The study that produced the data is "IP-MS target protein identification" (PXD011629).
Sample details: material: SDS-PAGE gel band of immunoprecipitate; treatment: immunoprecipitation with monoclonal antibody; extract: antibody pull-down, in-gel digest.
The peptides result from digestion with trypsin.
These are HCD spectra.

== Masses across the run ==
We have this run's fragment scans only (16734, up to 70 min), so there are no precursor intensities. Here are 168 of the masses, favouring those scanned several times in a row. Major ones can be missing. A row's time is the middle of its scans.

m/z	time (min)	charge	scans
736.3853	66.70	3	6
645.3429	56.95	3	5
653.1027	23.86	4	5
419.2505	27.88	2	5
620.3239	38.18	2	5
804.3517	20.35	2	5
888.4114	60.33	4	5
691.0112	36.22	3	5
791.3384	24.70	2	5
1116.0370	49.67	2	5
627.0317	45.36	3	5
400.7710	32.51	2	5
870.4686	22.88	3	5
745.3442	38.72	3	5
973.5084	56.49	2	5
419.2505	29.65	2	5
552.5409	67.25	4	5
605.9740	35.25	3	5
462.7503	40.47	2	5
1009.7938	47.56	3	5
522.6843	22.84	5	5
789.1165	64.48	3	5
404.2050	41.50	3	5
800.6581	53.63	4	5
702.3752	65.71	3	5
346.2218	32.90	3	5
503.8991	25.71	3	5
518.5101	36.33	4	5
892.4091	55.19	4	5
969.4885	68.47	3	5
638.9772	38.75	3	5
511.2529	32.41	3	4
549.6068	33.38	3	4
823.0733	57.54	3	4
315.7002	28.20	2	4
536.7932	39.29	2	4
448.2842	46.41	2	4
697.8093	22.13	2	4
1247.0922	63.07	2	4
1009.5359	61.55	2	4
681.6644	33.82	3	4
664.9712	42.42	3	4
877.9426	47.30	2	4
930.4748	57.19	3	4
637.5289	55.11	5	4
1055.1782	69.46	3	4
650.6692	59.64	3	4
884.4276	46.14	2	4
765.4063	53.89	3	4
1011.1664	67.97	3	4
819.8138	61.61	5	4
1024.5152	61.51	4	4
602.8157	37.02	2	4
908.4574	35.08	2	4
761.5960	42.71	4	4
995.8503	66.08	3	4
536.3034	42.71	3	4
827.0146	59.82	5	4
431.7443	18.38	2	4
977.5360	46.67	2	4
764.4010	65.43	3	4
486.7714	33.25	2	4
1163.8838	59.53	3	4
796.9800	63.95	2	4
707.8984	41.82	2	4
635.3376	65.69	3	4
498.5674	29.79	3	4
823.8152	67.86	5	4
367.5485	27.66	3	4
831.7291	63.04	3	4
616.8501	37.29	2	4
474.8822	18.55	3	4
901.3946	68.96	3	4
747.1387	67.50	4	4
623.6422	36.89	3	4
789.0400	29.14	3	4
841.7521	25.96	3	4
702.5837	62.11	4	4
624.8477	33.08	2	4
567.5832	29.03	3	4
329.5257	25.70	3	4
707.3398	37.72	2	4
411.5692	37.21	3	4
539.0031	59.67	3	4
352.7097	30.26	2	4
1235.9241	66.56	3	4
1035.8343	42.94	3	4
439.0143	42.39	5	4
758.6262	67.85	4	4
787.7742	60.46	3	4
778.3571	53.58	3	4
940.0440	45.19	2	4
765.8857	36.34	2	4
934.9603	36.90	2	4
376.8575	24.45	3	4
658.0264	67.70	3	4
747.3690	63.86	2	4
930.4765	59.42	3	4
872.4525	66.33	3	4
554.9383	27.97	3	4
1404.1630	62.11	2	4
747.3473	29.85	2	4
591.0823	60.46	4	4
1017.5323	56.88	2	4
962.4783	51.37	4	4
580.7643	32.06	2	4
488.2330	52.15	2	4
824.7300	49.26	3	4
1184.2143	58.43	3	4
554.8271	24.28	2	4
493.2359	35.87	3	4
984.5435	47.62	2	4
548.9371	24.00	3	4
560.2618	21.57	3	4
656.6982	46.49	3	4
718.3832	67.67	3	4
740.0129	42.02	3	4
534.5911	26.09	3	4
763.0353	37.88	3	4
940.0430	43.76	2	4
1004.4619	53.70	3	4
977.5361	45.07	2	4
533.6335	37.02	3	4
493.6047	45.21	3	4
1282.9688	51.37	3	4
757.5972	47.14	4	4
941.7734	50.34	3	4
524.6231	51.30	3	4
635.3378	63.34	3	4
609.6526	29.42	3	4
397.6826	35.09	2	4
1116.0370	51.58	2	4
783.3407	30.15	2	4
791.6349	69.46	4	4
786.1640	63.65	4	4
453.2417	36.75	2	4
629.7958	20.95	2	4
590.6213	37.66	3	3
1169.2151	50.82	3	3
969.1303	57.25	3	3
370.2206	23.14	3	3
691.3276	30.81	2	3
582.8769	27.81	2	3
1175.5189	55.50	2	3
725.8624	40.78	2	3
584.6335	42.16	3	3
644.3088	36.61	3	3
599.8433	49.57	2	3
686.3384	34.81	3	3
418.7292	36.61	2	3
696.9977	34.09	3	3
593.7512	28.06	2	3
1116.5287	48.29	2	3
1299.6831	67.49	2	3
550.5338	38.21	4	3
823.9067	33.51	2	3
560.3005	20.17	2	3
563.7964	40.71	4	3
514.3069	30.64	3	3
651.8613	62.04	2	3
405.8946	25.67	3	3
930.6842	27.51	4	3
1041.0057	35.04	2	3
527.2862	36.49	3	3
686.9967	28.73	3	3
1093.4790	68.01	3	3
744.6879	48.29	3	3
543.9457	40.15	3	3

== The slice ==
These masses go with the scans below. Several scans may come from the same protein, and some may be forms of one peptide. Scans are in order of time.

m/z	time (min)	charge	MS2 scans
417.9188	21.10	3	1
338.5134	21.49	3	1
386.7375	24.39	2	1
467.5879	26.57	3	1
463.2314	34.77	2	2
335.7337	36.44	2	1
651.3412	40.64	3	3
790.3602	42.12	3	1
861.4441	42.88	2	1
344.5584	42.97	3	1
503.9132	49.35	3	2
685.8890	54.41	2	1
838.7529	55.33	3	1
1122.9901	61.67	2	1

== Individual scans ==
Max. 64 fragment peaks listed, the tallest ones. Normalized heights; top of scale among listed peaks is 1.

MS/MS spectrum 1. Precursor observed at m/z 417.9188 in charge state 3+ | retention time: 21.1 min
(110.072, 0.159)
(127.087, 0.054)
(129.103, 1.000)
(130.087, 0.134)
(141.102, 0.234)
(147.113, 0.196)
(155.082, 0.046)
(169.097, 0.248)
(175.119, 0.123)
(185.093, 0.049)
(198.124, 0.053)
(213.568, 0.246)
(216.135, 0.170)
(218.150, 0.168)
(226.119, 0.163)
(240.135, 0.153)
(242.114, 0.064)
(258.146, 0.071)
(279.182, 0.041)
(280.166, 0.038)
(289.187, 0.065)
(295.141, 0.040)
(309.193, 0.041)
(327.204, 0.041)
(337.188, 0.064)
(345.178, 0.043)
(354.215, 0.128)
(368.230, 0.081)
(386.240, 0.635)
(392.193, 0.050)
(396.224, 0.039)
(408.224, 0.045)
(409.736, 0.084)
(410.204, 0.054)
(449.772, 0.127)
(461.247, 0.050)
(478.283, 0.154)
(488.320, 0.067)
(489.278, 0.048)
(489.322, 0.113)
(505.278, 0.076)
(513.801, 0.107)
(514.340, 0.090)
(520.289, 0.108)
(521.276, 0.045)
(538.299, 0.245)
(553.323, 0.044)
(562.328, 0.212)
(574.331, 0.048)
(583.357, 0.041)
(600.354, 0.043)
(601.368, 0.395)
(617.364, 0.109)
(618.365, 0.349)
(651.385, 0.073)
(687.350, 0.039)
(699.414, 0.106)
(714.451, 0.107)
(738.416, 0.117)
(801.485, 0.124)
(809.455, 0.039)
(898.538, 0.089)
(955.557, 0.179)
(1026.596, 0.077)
Best hit: KPAGPSISKPAAK, 90%
Matched peaks: {"127.087": "GP-28 internal", "129.103": "y(1)-18", "130.087": "y(1)-17", "147.113": "y(1)", "155.082": "GP internal", "169.097": "b(4)-17^2", "185.093": "PS internal", "198.124": "SK-18 internal", "216.135": "SK internal", "218.150": "y(2)", "226.119": "PAG internal", "240.135": "PAA internal", "242.114": "GPS internal", "279.182": "b(3)-18", "280.166": "b(3)-17", "289.187": "y(3)", "337.188": "b(4)-17", "354.215": "b(4)", "368.230": "y(4)-18", "386.240": "y(4)", "410.204": "PAGPS internal", "449.772": "y(9)^2", "478.283": "y(10)^2", "513.801": "y(11)^2", "514.340": "y(5)", "520.289": "b(6)-18", "521.276": "b(6)-17", "538.299": "b(6)", "553.323": "b(12)^2", "562.328": "y(12)^2", "583.357": "y(6)-18", "601.368": "y(6)", "651.385": "b(7)", "714.451": "y(7)", "738.416": "b(8)", "801.485": "y(8)", "898.538": "y(9)", "955.557": "y(10)", "1026.596": "y(11)"}

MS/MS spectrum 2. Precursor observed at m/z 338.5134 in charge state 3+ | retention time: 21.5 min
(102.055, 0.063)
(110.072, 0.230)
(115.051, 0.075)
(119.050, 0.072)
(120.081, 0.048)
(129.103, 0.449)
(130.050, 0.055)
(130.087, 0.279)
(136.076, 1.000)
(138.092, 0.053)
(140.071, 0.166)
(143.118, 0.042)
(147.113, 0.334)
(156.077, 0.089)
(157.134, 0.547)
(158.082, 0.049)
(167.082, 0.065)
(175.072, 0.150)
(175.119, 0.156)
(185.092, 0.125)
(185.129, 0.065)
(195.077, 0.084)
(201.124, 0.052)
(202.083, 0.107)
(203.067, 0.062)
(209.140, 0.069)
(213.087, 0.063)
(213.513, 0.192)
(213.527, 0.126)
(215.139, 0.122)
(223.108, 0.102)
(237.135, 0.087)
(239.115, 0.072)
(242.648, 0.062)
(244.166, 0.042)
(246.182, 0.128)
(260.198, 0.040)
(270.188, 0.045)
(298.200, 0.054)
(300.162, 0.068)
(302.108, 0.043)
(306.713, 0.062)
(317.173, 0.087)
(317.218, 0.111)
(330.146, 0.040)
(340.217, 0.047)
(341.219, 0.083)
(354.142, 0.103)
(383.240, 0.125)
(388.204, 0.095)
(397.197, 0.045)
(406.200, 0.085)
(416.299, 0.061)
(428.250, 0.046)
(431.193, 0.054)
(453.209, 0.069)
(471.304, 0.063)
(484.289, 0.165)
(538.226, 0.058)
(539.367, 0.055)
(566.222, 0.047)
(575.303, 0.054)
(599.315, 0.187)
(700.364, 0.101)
Best hit: ALETN(+0.98)THVK, 99%
From: Tropomodulin-3 (TMOD3, Q9NYL9, Homo sapiens) (or a close relative)
Matched peaks: {"102.055": "imm. E", "110.072": "imm. H", "129.103": "y(1)-18", "130.087": "y(1)-17", "147.113": "y(1)", "157.134": "a(2)", "185.129": "b(2)", "242.648": "y(4)^2", "246.182": "y(2)", "300.162": "y(5)^2", "354.142": "N(+0.98)TH internal", "383.240": "y(3)", "406.200": "y(7)-18^2", "453.209": "N(+0.98)THV internal", "484.289": "y(4)", "599.315": "y(5)", "700.364": "y(6)"}

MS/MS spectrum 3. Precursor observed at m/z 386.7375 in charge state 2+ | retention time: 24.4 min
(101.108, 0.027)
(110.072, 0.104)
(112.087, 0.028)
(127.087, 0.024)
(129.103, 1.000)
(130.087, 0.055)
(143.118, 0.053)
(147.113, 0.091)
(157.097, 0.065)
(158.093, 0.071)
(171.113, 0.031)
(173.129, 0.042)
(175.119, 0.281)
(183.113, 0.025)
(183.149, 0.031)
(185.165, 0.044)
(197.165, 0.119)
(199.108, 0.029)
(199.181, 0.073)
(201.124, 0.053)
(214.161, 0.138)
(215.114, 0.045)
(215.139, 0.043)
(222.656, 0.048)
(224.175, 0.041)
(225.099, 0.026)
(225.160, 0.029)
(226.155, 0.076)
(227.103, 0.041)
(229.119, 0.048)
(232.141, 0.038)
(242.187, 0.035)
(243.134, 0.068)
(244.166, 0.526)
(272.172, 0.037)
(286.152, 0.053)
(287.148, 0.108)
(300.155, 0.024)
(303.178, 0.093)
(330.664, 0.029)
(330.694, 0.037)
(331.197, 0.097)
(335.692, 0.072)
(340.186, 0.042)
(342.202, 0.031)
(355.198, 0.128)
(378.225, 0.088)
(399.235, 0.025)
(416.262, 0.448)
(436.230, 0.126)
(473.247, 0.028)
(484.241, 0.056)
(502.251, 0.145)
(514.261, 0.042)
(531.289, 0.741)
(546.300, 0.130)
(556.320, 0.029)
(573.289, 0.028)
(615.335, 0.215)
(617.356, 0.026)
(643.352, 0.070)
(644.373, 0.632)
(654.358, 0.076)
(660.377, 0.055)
Best hit: KLDLAGR, 99%
From: Rho GTPase-activating protein 31 (arhgap31, E9QGF9, Danio rerio)
Matched peaks: {"101.108": "a(1)", "112.087": "imm. R-17", "158.093": "y(1)-17", "175.119": "y(1)", "215.114": "y(2)-17", "224.175": "b(2)-18", "225.160": "b(2)-17", "232.141": "y(2)", "242.187": "b(2)", "286.152": "y(3)-17", "300.155": "DLA internal", "303.178": "y(3)", "340.186": "b(3)-17", "342.202": "LDL internal", "378.225": "precursor-17^2", "399.235": "y(4)-17", "416.262": "y(4)", "514.261": "y(5)-17", "531.289": "y(5)", "644.373": "y(6)"}

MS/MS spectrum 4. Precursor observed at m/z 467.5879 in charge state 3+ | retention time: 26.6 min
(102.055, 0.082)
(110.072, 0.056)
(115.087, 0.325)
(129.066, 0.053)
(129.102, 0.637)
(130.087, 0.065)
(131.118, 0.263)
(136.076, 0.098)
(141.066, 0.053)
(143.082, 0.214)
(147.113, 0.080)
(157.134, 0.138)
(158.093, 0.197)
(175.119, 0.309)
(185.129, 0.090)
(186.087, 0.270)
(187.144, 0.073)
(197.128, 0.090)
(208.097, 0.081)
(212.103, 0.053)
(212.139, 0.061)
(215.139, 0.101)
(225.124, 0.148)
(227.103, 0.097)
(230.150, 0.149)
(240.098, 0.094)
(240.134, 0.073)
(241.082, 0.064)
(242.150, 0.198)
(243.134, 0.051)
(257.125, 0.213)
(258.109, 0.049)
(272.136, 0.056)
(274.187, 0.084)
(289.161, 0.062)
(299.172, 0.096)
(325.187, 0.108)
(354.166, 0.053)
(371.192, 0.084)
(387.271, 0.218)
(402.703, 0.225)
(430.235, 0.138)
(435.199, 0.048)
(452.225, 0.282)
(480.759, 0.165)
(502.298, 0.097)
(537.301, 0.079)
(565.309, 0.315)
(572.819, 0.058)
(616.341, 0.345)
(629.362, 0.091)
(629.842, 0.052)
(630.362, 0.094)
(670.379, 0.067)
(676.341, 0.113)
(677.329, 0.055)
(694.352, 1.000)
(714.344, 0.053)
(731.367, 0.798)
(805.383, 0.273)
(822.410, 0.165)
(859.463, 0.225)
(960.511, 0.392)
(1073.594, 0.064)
Best hit: AANAITKN(+0.98)NDLVR, 95%
From: Tropomodulin-3 (TMOD3, Q9NYL9, Homo sapiens)
Matched peaks: {"115.087": "a(2)", "143.082": "b(2)", "158.093": "y(1)-17", "175.119": "y(1)", "240.098": "b(3)-17", "257.125": "b(3)", "274.187": "y(2)", "299.172": "NAI internal", "387.271": "y(3)", "430.235": "y(7)^2", "480.759": "y(8)^2", "502.298": "y(4)", "537.301": "y(9)^2", "572.819": "y(10)^2", "616.341": "y(5)", "629.842": "y(11)^2", "714.344": "y(6)-17", "731.367": "y(6)", "859.463": "y(7)", "960.511": "y(8)", "1073.594": "y(9)"}

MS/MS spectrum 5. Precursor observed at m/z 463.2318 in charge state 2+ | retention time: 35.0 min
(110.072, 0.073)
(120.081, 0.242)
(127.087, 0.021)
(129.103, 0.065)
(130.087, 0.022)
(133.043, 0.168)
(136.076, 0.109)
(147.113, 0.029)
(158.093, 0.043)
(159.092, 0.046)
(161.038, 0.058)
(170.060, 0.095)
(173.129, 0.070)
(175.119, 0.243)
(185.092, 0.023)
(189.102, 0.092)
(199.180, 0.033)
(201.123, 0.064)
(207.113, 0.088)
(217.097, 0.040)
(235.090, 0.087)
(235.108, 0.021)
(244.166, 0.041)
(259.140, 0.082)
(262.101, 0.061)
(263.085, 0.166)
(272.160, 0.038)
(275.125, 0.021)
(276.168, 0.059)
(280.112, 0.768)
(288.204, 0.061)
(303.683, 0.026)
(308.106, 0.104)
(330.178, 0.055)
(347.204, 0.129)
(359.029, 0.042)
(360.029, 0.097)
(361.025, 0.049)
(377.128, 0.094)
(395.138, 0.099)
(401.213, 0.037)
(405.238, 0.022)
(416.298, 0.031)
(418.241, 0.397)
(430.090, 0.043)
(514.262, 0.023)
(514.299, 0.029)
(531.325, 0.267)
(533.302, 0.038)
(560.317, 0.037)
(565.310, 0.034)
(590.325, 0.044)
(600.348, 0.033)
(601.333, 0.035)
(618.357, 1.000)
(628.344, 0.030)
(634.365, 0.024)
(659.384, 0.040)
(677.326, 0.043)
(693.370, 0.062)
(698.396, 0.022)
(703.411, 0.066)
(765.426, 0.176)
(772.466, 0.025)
Best hit: C(+57.02)FSLAATR, 99%
From: Tropomodulin-3 (TMOD3, Q9NYL9, Homo sapiens)
Matched peaks: {"120.081": "imm. F", "133.043": "a(1)", "158.093": "y(1)-17", "173.129": "SL-28 internal", "175.119": "y(1)", "201.123": "SL internal", "207.113": "FS-28 internal", "217.097": "FS-18 internal", "235.108": "FS internal", "259.140": "y(2)-17", "272.160": "SLA internal", "276.168": "y(2)", "280.112": "a(2)", "308.106": "b(2)", "330.178": "y(3)-17", "347.204": "y(3)", "377.128": "b(3)-18", "395.138": "b(3)", "401.213": "y(4)-17", "418.241": "y(4)", "514.299": "y(5)-17", "531.325": "y(5)", "600.348": "y(6)-18", "601.333": "y(6)-17", "618.357": "y(6)", "765.426": "y(7)"}

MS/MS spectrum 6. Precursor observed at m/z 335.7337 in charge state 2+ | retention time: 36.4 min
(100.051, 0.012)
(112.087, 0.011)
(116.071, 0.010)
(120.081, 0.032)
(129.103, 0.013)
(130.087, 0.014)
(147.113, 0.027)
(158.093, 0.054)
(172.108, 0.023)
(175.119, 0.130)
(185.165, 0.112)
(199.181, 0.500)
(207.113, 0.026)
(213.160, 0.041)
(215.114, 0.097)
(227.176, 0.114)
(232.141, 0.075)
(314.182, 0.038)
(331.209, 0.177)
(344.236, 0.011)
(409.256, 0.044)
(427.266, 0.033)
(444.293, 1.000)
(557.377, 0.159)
Best hit: not identified

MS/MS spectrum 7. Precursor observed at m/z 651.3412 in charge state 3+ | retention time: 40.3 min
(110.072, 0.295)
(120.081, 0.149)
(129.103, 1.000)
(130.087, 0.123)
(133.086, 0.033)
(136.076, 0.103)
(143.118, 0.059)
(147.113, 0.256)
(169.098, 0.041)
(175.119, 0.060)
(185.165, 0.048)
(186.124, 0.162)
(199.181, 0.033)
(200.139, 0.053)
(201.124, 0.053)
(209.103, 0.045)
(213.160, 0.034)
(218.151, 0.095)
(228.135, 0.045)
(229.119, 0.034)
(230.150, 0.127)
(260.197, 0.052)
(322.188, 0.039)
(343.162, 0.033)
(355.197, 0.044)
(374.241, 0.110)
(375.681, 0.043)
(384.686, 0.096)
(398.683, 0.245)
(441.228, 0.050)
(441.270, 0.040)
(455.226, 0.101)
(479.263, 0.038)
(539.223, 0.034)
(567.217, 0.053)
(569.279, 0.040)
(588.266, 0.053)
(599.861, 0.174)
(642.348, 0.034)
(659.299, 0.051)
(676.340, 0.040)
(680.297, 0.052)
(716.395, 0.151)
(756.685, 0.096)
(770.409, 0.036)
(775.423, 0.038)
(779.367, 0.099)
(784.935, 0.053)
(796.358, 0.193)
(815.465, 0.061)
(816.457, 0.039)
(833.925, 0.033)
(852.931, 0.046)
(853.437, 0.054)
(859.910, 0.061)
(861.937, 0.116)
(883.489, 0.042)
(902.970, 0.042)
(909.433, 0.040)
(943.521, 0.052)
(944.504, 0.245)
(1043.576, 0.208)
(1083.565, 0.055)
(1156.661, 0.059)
Best hit: TKENDAHLVEVNLN(+0.98)NIK, 50%; else TKENDAHLVEVN(+0.98)LNNIK, 45%
The site of the modification is ambiguous.
From: Tropomodulin-3 (TMOD3, Q9NYL9, Homo sapiens)
Matched peaks for the first candidate: {"110.072": "imm. H", "129.103": "y(1)-18", "130.087": "y(1)-17", "147.113": "y(1)", "185.165": "LV-28 internal", "200.139": "NL-28 internal", "201.124": "VE-28 internal", "209.103": "AH internal", "213.160": "LV internal", "228.135": "NL internal", "229.119": "VE internal", "230.150": "b(2)", "260.197": "y(2)", "322.188": "AHL internal", "343.162": "EVN internal", "374.241": "y(3)", "398.683": "b(7)^2", "441.270": "LVEV internal", "455.226": "b(8)^2", "479.263": "HLVE internal", "569.279": "b(10)^2", "588.266": "b(5)", "659.299": "b(6)", "716.395": "y(6)", "796.358": "b(7)", "815.465": "y(7)", "852.931": "y(15)-18^2", "853.437": "y(15)-18^2 M+1", "861.937": "y(15)^2", "944.504": "y(8)", "1043.576": "y(9)", "1156.661": "y(10)"}

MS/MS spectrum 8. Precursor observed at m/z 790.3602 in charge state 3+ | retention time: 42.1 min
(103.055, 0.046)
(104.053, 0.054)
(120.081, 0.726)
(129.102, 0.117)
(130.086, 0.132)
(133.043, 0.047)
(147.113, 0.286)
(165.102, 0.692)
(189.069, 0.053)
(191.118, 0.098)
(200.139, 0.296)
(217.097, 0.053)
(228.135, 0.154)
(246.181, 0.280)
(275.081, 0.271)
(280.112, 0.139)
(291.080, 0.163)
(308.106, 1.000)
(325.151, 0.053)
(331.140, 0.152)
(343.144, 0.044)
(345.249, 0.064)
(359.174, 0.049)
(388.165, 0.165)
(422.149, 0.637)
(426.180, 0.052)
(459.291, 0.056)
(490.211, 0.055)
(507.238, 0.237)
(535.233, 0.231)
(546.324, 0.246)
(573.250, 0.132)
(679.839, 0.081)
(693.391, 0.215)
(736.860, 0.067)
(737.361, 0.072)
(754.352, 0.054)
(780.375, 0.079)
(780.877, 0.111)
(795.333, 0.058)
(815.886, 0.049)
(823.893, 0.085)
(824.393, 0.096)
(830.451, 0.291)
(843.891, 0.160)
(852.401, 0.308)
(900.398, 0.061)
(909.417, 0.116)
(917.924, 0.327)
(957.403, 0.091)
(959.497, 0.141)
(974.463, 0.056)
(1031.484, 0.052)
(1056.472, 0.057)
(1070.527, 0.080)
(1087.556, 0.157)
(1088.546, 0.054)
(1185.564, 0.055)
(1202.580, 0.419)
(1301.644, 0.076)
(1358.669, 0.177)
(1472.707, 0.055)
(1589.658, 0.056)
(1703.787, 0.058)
Best hit: FC(+57.02)NIMGSSNGVDQEHFSNVVK, 99%
From: Tropomodulin-3 (TMOD3, Q9NYL9, Homo sapiens)
Matched peaks: {"104.053": "imm. M", "120.081": "imm. F", "129.102": "y(1)-18", "130.086": "y(1)-17", "133.043": "imm. C(cam)", "147.113": "y(1)", "189.069": "MG internal", "200.139": "NI-28 internal", "228.135": "NI internal", "246.181": "y(2)", "275.081": "C(+57.02)N internal", "280.112": "a(2)", "308.106": "b(2)", "345.249": "y(3)", "359.174": "NIM internal", "388.165": "C(+57.02)NI internal", "422.149": "b(3)", "459.291": "y(4)", "507.238": "a(4)", "535.233": "b(4)", "546.324": "y(5)", "679.839": "y(12)^2", "693.391": "y(6)", "736.860": "y(13)^2", "737.361": "y(13)^2 M+1", "780.375": "y(14)^2", "780.877": "y(14)^2 M+1", "823.893": "y(15)^2", "824.393": "y(15)^2 M+1", "830.451": "y(7)", "843.891": "y(16)-17^2", "852.401": "y(16)^2", "909.417": "y(17)-17^2", "917.924": "y(17)^2", "959.497": "y(8)", "974.463": "y(18)^2", "1031.484": "y(19)^2", "1070.527": "y(9)-17", "1087.556": "y(9)", "1202.580": "y(10)", "1301.644": "y(11)", "1358.669": "y(12)", "1472.707": "y(13)", "1703.787": "y(16)"}

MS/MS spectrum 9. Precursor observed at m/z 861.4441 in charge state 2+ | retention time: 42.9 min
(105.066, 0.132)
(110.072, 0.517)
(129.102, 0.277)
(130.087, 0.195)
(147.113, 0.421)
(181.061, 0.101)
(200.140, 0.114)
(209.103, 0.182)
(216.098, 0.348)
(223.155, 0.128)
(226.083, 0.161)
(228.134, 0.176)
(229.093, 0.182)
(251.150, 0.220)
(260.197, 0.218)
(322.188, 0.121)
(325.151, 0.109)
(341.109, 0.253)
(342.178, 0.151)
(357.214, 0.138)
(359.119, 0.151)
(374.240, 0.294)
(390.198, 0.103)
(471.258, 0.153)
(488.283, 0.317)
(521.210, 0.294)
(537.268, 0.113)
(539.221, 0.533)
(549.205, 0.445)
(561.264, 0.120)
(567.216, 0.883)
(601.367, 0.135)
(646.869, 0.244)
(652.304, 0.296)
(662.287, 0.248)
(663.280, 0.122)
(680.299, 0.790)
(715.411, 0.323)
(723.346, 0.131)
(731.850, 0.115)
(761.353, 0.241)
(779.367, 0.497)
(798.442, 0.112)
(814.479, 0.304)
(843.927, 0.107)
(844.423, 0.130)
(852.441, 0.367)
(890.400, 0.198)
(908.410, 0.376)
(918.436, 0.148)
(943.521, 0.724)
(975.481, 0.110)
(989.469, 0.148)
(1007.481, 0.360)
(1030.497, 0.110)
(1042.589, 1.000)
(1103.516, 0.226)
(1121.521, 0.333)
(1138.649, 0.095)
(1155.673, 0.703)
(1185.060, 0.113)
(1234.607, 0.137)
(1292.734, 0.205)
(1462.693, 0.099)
Best hit: ENDAHLVEVNLNNIK, 99%
From: Tropomodulin-3 (TMOD3, Q9NYL9, Homo sapiens)
Matched peaks: {"110.072": "imm. H", "129.102": "y(1)-18", "130.087": "y(1)-17", "147.113": "y(1)", "200.140": "NL-28 internal", "209.103": "AH internal", "216.098": "a(2)", "223.155": "HL-28 internal", "226.083": "b(2)-18", "228.134": "NL internal", "229.093": "NN internal", "251.150": "HL internal", "260.197": "y(2)", "322.188": "AHL internal", "341.109": "b(3)-18", "342.178": "NLN internal", "357.214": "y(3)-17", "359.119": "b(3)", "374.240": "y(3)", "471.258": "y(4)-17", "488.283": "y(4)", "539.221": "a(5)", "549.205": "b(5)-18", "561.264": "b(10)^2", "567.216": "b(5)", "601.367": "y(5)", "646.869": "y(11)^2", "652.304": "a(6)", "662.287": "b(6)-18", "680.299": "b(6)", "715.411": "y(6)", "731.850": "b(13)^2", "761.353": "b(7)-18", "779.367": "b(7)", "814.479": "y(7)", "852.441": "precursor-18^2", "890.400": "b(8)-18", "908.410": "b(8)", "943.521": "y(8)", "989.469": "b(9)-18", "1007.481": "b(9)", "1042.589": "y(9)", "1103.516": "b(10)-18", "1121.521": "b(10)", "1138.649": "y(10)-17", "1155.673": "y(10)", "1234.607": "b(11)", "1292.734": "y(11)", "1462.693": "b(13)"}

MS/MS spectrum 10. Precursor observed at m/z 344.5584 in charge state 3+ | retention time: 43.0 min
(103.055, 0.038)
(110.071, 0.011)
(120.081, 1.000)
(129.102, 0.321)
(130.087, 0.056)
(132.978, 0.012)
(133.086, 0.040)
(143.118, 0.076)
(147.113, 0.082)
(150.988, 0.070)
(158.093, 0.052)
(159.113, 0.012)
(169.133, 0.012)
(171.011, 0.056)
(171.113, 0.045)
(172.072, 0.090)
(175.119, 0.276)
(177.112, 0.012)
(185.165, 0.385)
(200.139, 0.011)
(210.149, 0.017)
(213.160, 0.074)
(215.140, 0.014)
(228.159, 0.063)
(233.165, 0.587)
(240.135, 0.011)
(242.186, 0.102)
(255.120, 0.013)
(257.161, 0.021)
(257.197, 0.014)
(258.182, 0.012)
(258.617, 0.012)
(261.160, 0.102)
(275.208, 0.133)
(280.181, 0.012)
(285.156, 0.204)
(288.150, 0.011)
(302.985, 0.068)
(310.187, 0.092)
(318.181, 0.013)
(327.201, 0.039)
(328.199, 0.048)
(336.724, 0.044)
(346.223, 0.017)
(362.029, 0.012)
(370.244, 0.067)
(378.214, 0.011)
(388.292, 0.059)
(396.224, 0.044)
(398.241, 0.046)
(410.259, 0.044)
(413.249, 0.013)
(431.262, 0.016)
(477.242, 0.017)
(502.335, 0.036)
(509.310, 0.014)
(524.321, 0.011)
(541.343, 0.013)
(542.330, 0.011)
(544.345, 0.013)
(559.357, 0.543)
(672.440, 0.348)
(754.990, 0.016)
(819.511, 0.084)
Best hit: VLFLGNLKK, 99%
From: Coronin-2A (CORO2A, Q92828, Homo sapiens)
Matched peaks: {"120.081": "imm. F", "129.102": "y(1)-18", "130.087": "y(1)-17", "143.118": "LG-28 internal", "147.113": "y(1)", "171.113": "LG internal", "172.072": "GN internal", "185.165": "a(2)", "213.160": "b(2)", "233.165": "LF-28 internal", "242.186": "LK internal", "257.197": "y(2)-18", "258.182": "y(2)-17", "261.160": "LF internal", "275.208": "y(2)", "280.181": "y(5)^2", "285.156": "LGN internal", "318.181": "FLG internal", "336.724": "y(6)^2", "388.292": "y(3)", "398.241": "LGNL internal", "410.259": "y(7)^2", "413.249": "GNLK internal", "431.262": "LFLG internal", "502.335": "y(4)", "542.330": "y(5)-17", "559.357": "y(5)", "672.440": "y(6)", "819.511": "y(7)"}

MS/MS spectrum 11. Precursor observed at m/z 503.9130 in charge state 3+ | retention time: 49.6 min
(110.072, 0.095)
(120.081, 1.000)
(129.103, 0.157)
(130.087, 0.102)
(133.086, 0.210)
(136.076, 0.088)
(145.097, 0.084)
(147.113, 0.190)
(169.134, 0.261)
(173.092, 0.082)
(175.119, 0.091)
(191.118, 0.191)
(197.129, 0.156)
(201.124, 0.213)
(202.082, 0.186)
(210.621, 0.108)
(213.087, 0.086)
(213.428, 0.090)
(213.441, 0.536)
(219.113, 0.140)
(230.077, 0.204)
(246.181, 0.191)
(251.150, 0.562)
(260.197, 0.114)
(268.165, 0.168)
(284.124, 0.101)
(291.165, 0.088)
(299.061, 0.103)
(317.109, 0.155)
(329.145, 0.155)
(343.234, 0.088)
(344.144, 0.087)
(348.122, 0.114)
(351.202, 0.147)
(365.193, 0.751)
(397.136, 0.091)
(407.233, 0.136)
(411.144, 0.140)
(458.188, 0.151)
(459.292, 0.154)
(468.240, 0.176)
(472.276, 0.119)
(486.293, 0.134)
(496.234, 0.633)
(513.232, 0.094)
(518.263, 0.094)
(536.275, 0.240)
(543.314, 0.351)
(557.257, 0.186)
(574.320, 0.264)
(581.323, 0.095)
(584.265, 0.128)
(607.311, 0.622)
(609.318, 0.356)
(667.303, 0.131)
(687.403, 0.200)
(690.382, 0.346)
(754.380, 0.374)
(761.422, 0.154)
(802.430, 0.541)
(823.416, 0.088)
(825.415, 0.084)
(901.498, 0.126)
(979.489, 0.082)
Best hit: SNDPVATAFAEM(+15.99)LK, 99%
From: Tropomodulin-3 (TMOD3, Q9NYL9, Homo sapiens)
Matched peaks: {"120.081": "imm. F", "129.103": "y(1)-18", "130.087": "y(1)-17", "147.113": "y(1)", "202.082": "b(2)", "260.197": "y(2)", "268.165": "PVA internal", "317.109": "b(3)", "343.234": "y(3)-64", "348.122": "AEM(+15.99) internal", "397.136": "b(4)-17", "407.233": "y(3)", "472.276": "y(4)-64", "513.232": "b(5)", "518.263": "y(4)-18", "536.275": "y(4)", "543.314": "y(5)-64", "584.265": "b(6)", "607.311": "y(5)", "667.303": "b(7)-18", "690.382": "y(6)-64", "754.380": "y(6)", "761.422": "y(7)-64", "825.415": "y(7)", "979.489": "y(9)-18"}
Another precursor seems to contribute: LHNMIVDLDNVVK (3+, m/z 503.94): y(2) 246.181, b(2) 251.150, b(3) 365.193, y(4) 459.292, b(4) 496.234, y(5) 574.320, b(5) 609.318, y(6) 687.403, y(7) 802.430, b(7) 823.416, y(8) 901.498

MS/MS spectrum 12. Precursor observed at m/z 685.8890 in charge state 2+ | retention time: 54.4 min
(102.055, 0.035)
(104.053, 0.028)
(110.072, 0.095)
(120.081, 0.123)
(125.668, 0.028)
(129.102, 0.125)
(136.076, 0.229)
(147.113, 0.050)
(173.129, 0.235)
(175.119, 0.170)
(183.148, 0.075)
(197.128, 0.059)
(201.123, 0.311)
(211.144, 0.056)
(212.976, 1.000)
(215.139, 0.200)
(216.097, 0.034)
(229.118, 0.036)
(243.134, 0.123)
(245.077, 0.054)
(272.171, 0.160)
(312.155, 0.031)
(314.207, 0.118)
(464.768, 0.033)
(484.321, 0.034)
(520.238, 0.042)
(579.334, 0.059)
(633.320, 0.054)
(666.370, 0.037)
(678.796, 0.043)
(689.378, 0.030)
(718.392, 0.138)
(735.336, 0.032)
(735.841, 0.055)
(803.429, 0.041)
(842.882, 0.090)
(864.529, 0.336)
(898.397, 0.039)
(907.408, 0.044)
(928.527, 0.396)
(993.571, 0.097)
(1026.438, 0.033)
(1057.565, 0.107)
Best hit: SLIEPISM(+15.99)IVPR, 99%
From: Coronin-2A (CORO2A, Q92828, Homo sapiens)
Matched peaks: {"102.055": "imm. E", "104.053": "imm. M", "173.129": "a(2)", "175.119": "y(1)", "201.123": "b(2)", "272.171": "y(2)", "314.207": "b(3)", "464.768": "y(8)^2", "484.321": "y(4)", "718.392": "y(6)", "864.529": "y(8)-64", "928.527": "y(8)", "993.571": "y(9)-64", "1057.565": "y(9)"}

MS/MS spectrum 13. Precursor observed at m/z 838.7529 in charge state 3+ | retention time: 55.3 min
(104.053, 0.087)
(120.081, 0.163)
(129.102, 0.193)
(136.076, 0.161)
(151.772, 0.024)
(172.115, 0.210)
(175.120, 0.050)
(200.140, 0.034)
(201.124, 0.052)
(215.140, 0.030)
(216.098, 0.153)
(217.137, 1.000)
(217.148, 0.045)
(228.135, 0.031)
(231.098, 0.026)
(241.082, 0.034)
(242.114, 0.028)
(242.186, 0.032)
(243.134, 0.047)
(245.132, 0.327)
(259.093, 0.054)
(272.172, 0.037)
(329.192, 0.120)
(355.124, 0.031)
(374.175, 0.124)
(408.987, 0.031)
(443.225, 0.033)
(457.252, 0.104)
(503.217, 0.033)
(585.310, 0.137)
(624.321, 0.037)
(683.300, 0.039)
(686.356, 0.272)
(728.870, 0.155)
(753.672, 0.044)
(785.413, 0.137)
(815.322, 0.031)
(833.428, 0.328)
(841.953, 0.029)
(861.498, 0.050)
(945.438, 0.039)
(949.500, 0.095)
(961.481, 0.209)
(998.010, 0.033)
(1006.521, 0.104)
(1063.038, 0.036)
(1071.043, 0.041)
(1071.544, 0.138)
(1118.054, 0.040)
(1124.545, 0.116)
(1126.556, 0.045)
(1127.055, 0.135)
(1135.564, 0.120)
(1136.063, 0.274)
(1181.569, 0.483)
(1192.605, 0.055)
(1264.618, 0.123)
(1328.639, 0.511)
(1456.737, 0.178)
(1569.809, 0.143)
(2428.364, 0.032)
Best hit: MLEENTNILKFGYQFTQQGPR, 99%
From: Tropomodulin-3 (TMOD3, Q9NYL9, Homo sapiens)
Matched peaks: {"104.053": "imm. M", "120.081": "imm. F", "136.076": "imm. Y", "175.120": "y(1)", "200.140": "NI-28 internal", "215.140": "LE-28 internal", "216.098": "NT internal", "217.137": "a(2)", "228.135": "NI internal", "231.098": "EE-28 internal", "241.082": "EE-18 internal", "242.186": "LK internal", "243.134": "LE internal", "245.132": "b(2)", "259.093": "EE internal", "272.172": "y(2)", "329.192": "y(3)", "374.175": "b(3)", "443.225": "NTNI internal", "457.252": "y(4)", "503.217": "b(4)", "585.310": "y(5)", "686.356": "y(6)", "728.870": "y(12)^2", "785.413": "y(13)^2", "815.322": "b(7)-17", "833.428": "y(7)", "841.953": "y(14)^2", "945.438": "b(8)", "949.500": "y(16)^2", "961.481": "y(8)", "998.010": "y(17)-17^2", "1006.521": "y(17)^2", "1071.043": "y(18)^2", "1124.545": "y(9)", "1126.556": "y(19)-18^2", "1127.055": "y(19)-17^2", "1135.564": "y(19)^2", "1136.063": "y(19)^2 M+1", "1181.569": "y(10)", "1328.639": "y(11)", "1456.737": "y(12)", "1569.809": "y(13)"}

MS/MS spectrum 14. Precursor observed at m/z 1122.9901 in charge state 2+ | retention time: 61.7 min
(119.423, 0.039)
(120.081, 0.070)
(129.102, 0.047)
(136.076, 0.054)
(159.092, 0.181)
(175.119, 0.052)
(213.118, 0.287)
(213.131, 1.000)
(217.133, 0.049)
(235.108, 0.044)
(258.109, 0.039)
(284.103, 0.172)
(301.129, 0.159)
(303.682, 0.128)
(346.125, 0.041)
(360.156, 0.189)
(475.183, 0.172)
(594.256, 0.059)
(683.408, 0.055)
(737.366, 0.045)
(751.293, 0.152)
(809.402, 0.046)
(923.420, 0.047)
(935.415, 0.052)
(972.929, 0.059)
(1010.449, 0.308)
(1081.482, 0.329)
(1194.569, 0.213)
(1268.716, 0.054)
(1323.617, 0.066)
Best hit: WNPFDDFEIASC(+57.02)SEDATIK, 90%
From: Coronin-2A (CORO2A, Q92828, Homo sapiens)
Matched peaks: {"120.081": "imm. F", "129.102": "y(1)-18", "159.092": "imm. W", "284.103": "b(2)-17", "301.129": "b(2)", "360.156": "PFD internal", "475.183": "PFDD internal", "751.293": "PFDDFE internal", "923.420": "y(8)", "972.929": "y(17)^2", "1010.449": "y(9)", "1081.482": "y(10)", "1194.569": "y(11)", "1323.617": "y(12)"}

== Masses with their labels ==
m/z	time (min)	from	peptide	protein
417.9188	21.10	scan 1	KPAGPSISKPAAK	-
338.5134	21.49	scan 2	ALETN(+0.98)THVK	TMOD3 (or a close relative)
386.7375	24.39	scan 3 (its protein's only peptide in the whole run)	KLDLAGR	arhgap31 (rests on one peptide)
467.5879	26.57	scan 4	AANAITKN(+0.98)NDLVR	TMOD3
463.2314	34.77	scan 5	C(+57.02)FSLAATR	TMOD3
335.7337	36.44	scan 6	unknown	-
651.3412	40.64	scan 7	TKENDAHLVEVNLN(+0.98)NIK (site uncertain)	TMOD3
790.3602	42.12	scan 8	FC(+57.02)NIMGSSNGVDQEHFSNVVK	TMOD3
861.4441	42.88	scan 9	ENDAHLVEVNLNNIK	TMOD3
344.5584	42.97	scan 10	VLFLGNLKK	CORO2A
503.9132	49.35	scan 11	SNDPVATAFAEM(+15.99)LK	TMOD3
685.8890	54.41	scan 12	SLIEPISM(+15.99)IVPR	CORO2A
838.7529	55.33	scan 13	MLEENTNILKFGYQFTQQGPR	TMOD3
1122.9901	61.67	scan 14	WNPFDDFEIASC(+57.02)SEDATIK	CORO2A

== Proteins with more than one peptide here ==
- Scans 2, 4, 5, 7, 8, 9, 11 and 13: 8 peptides of Tropomodulin-3 (TMOD3, Q9NYL9, Homo sapiens). These scans cover residues 149-169, 193-209, 222-252, 308-328 and 331-343 of its 352 residues. 1 of the peptides could also come from a close relative.
- Scans 10, 12 and 14: 3 peptides of Coronin-2A (CORO2A, Q92828, Homo sapiens). These scans cover residues 90-108, 228-236 and 348-359 of its 525 residues.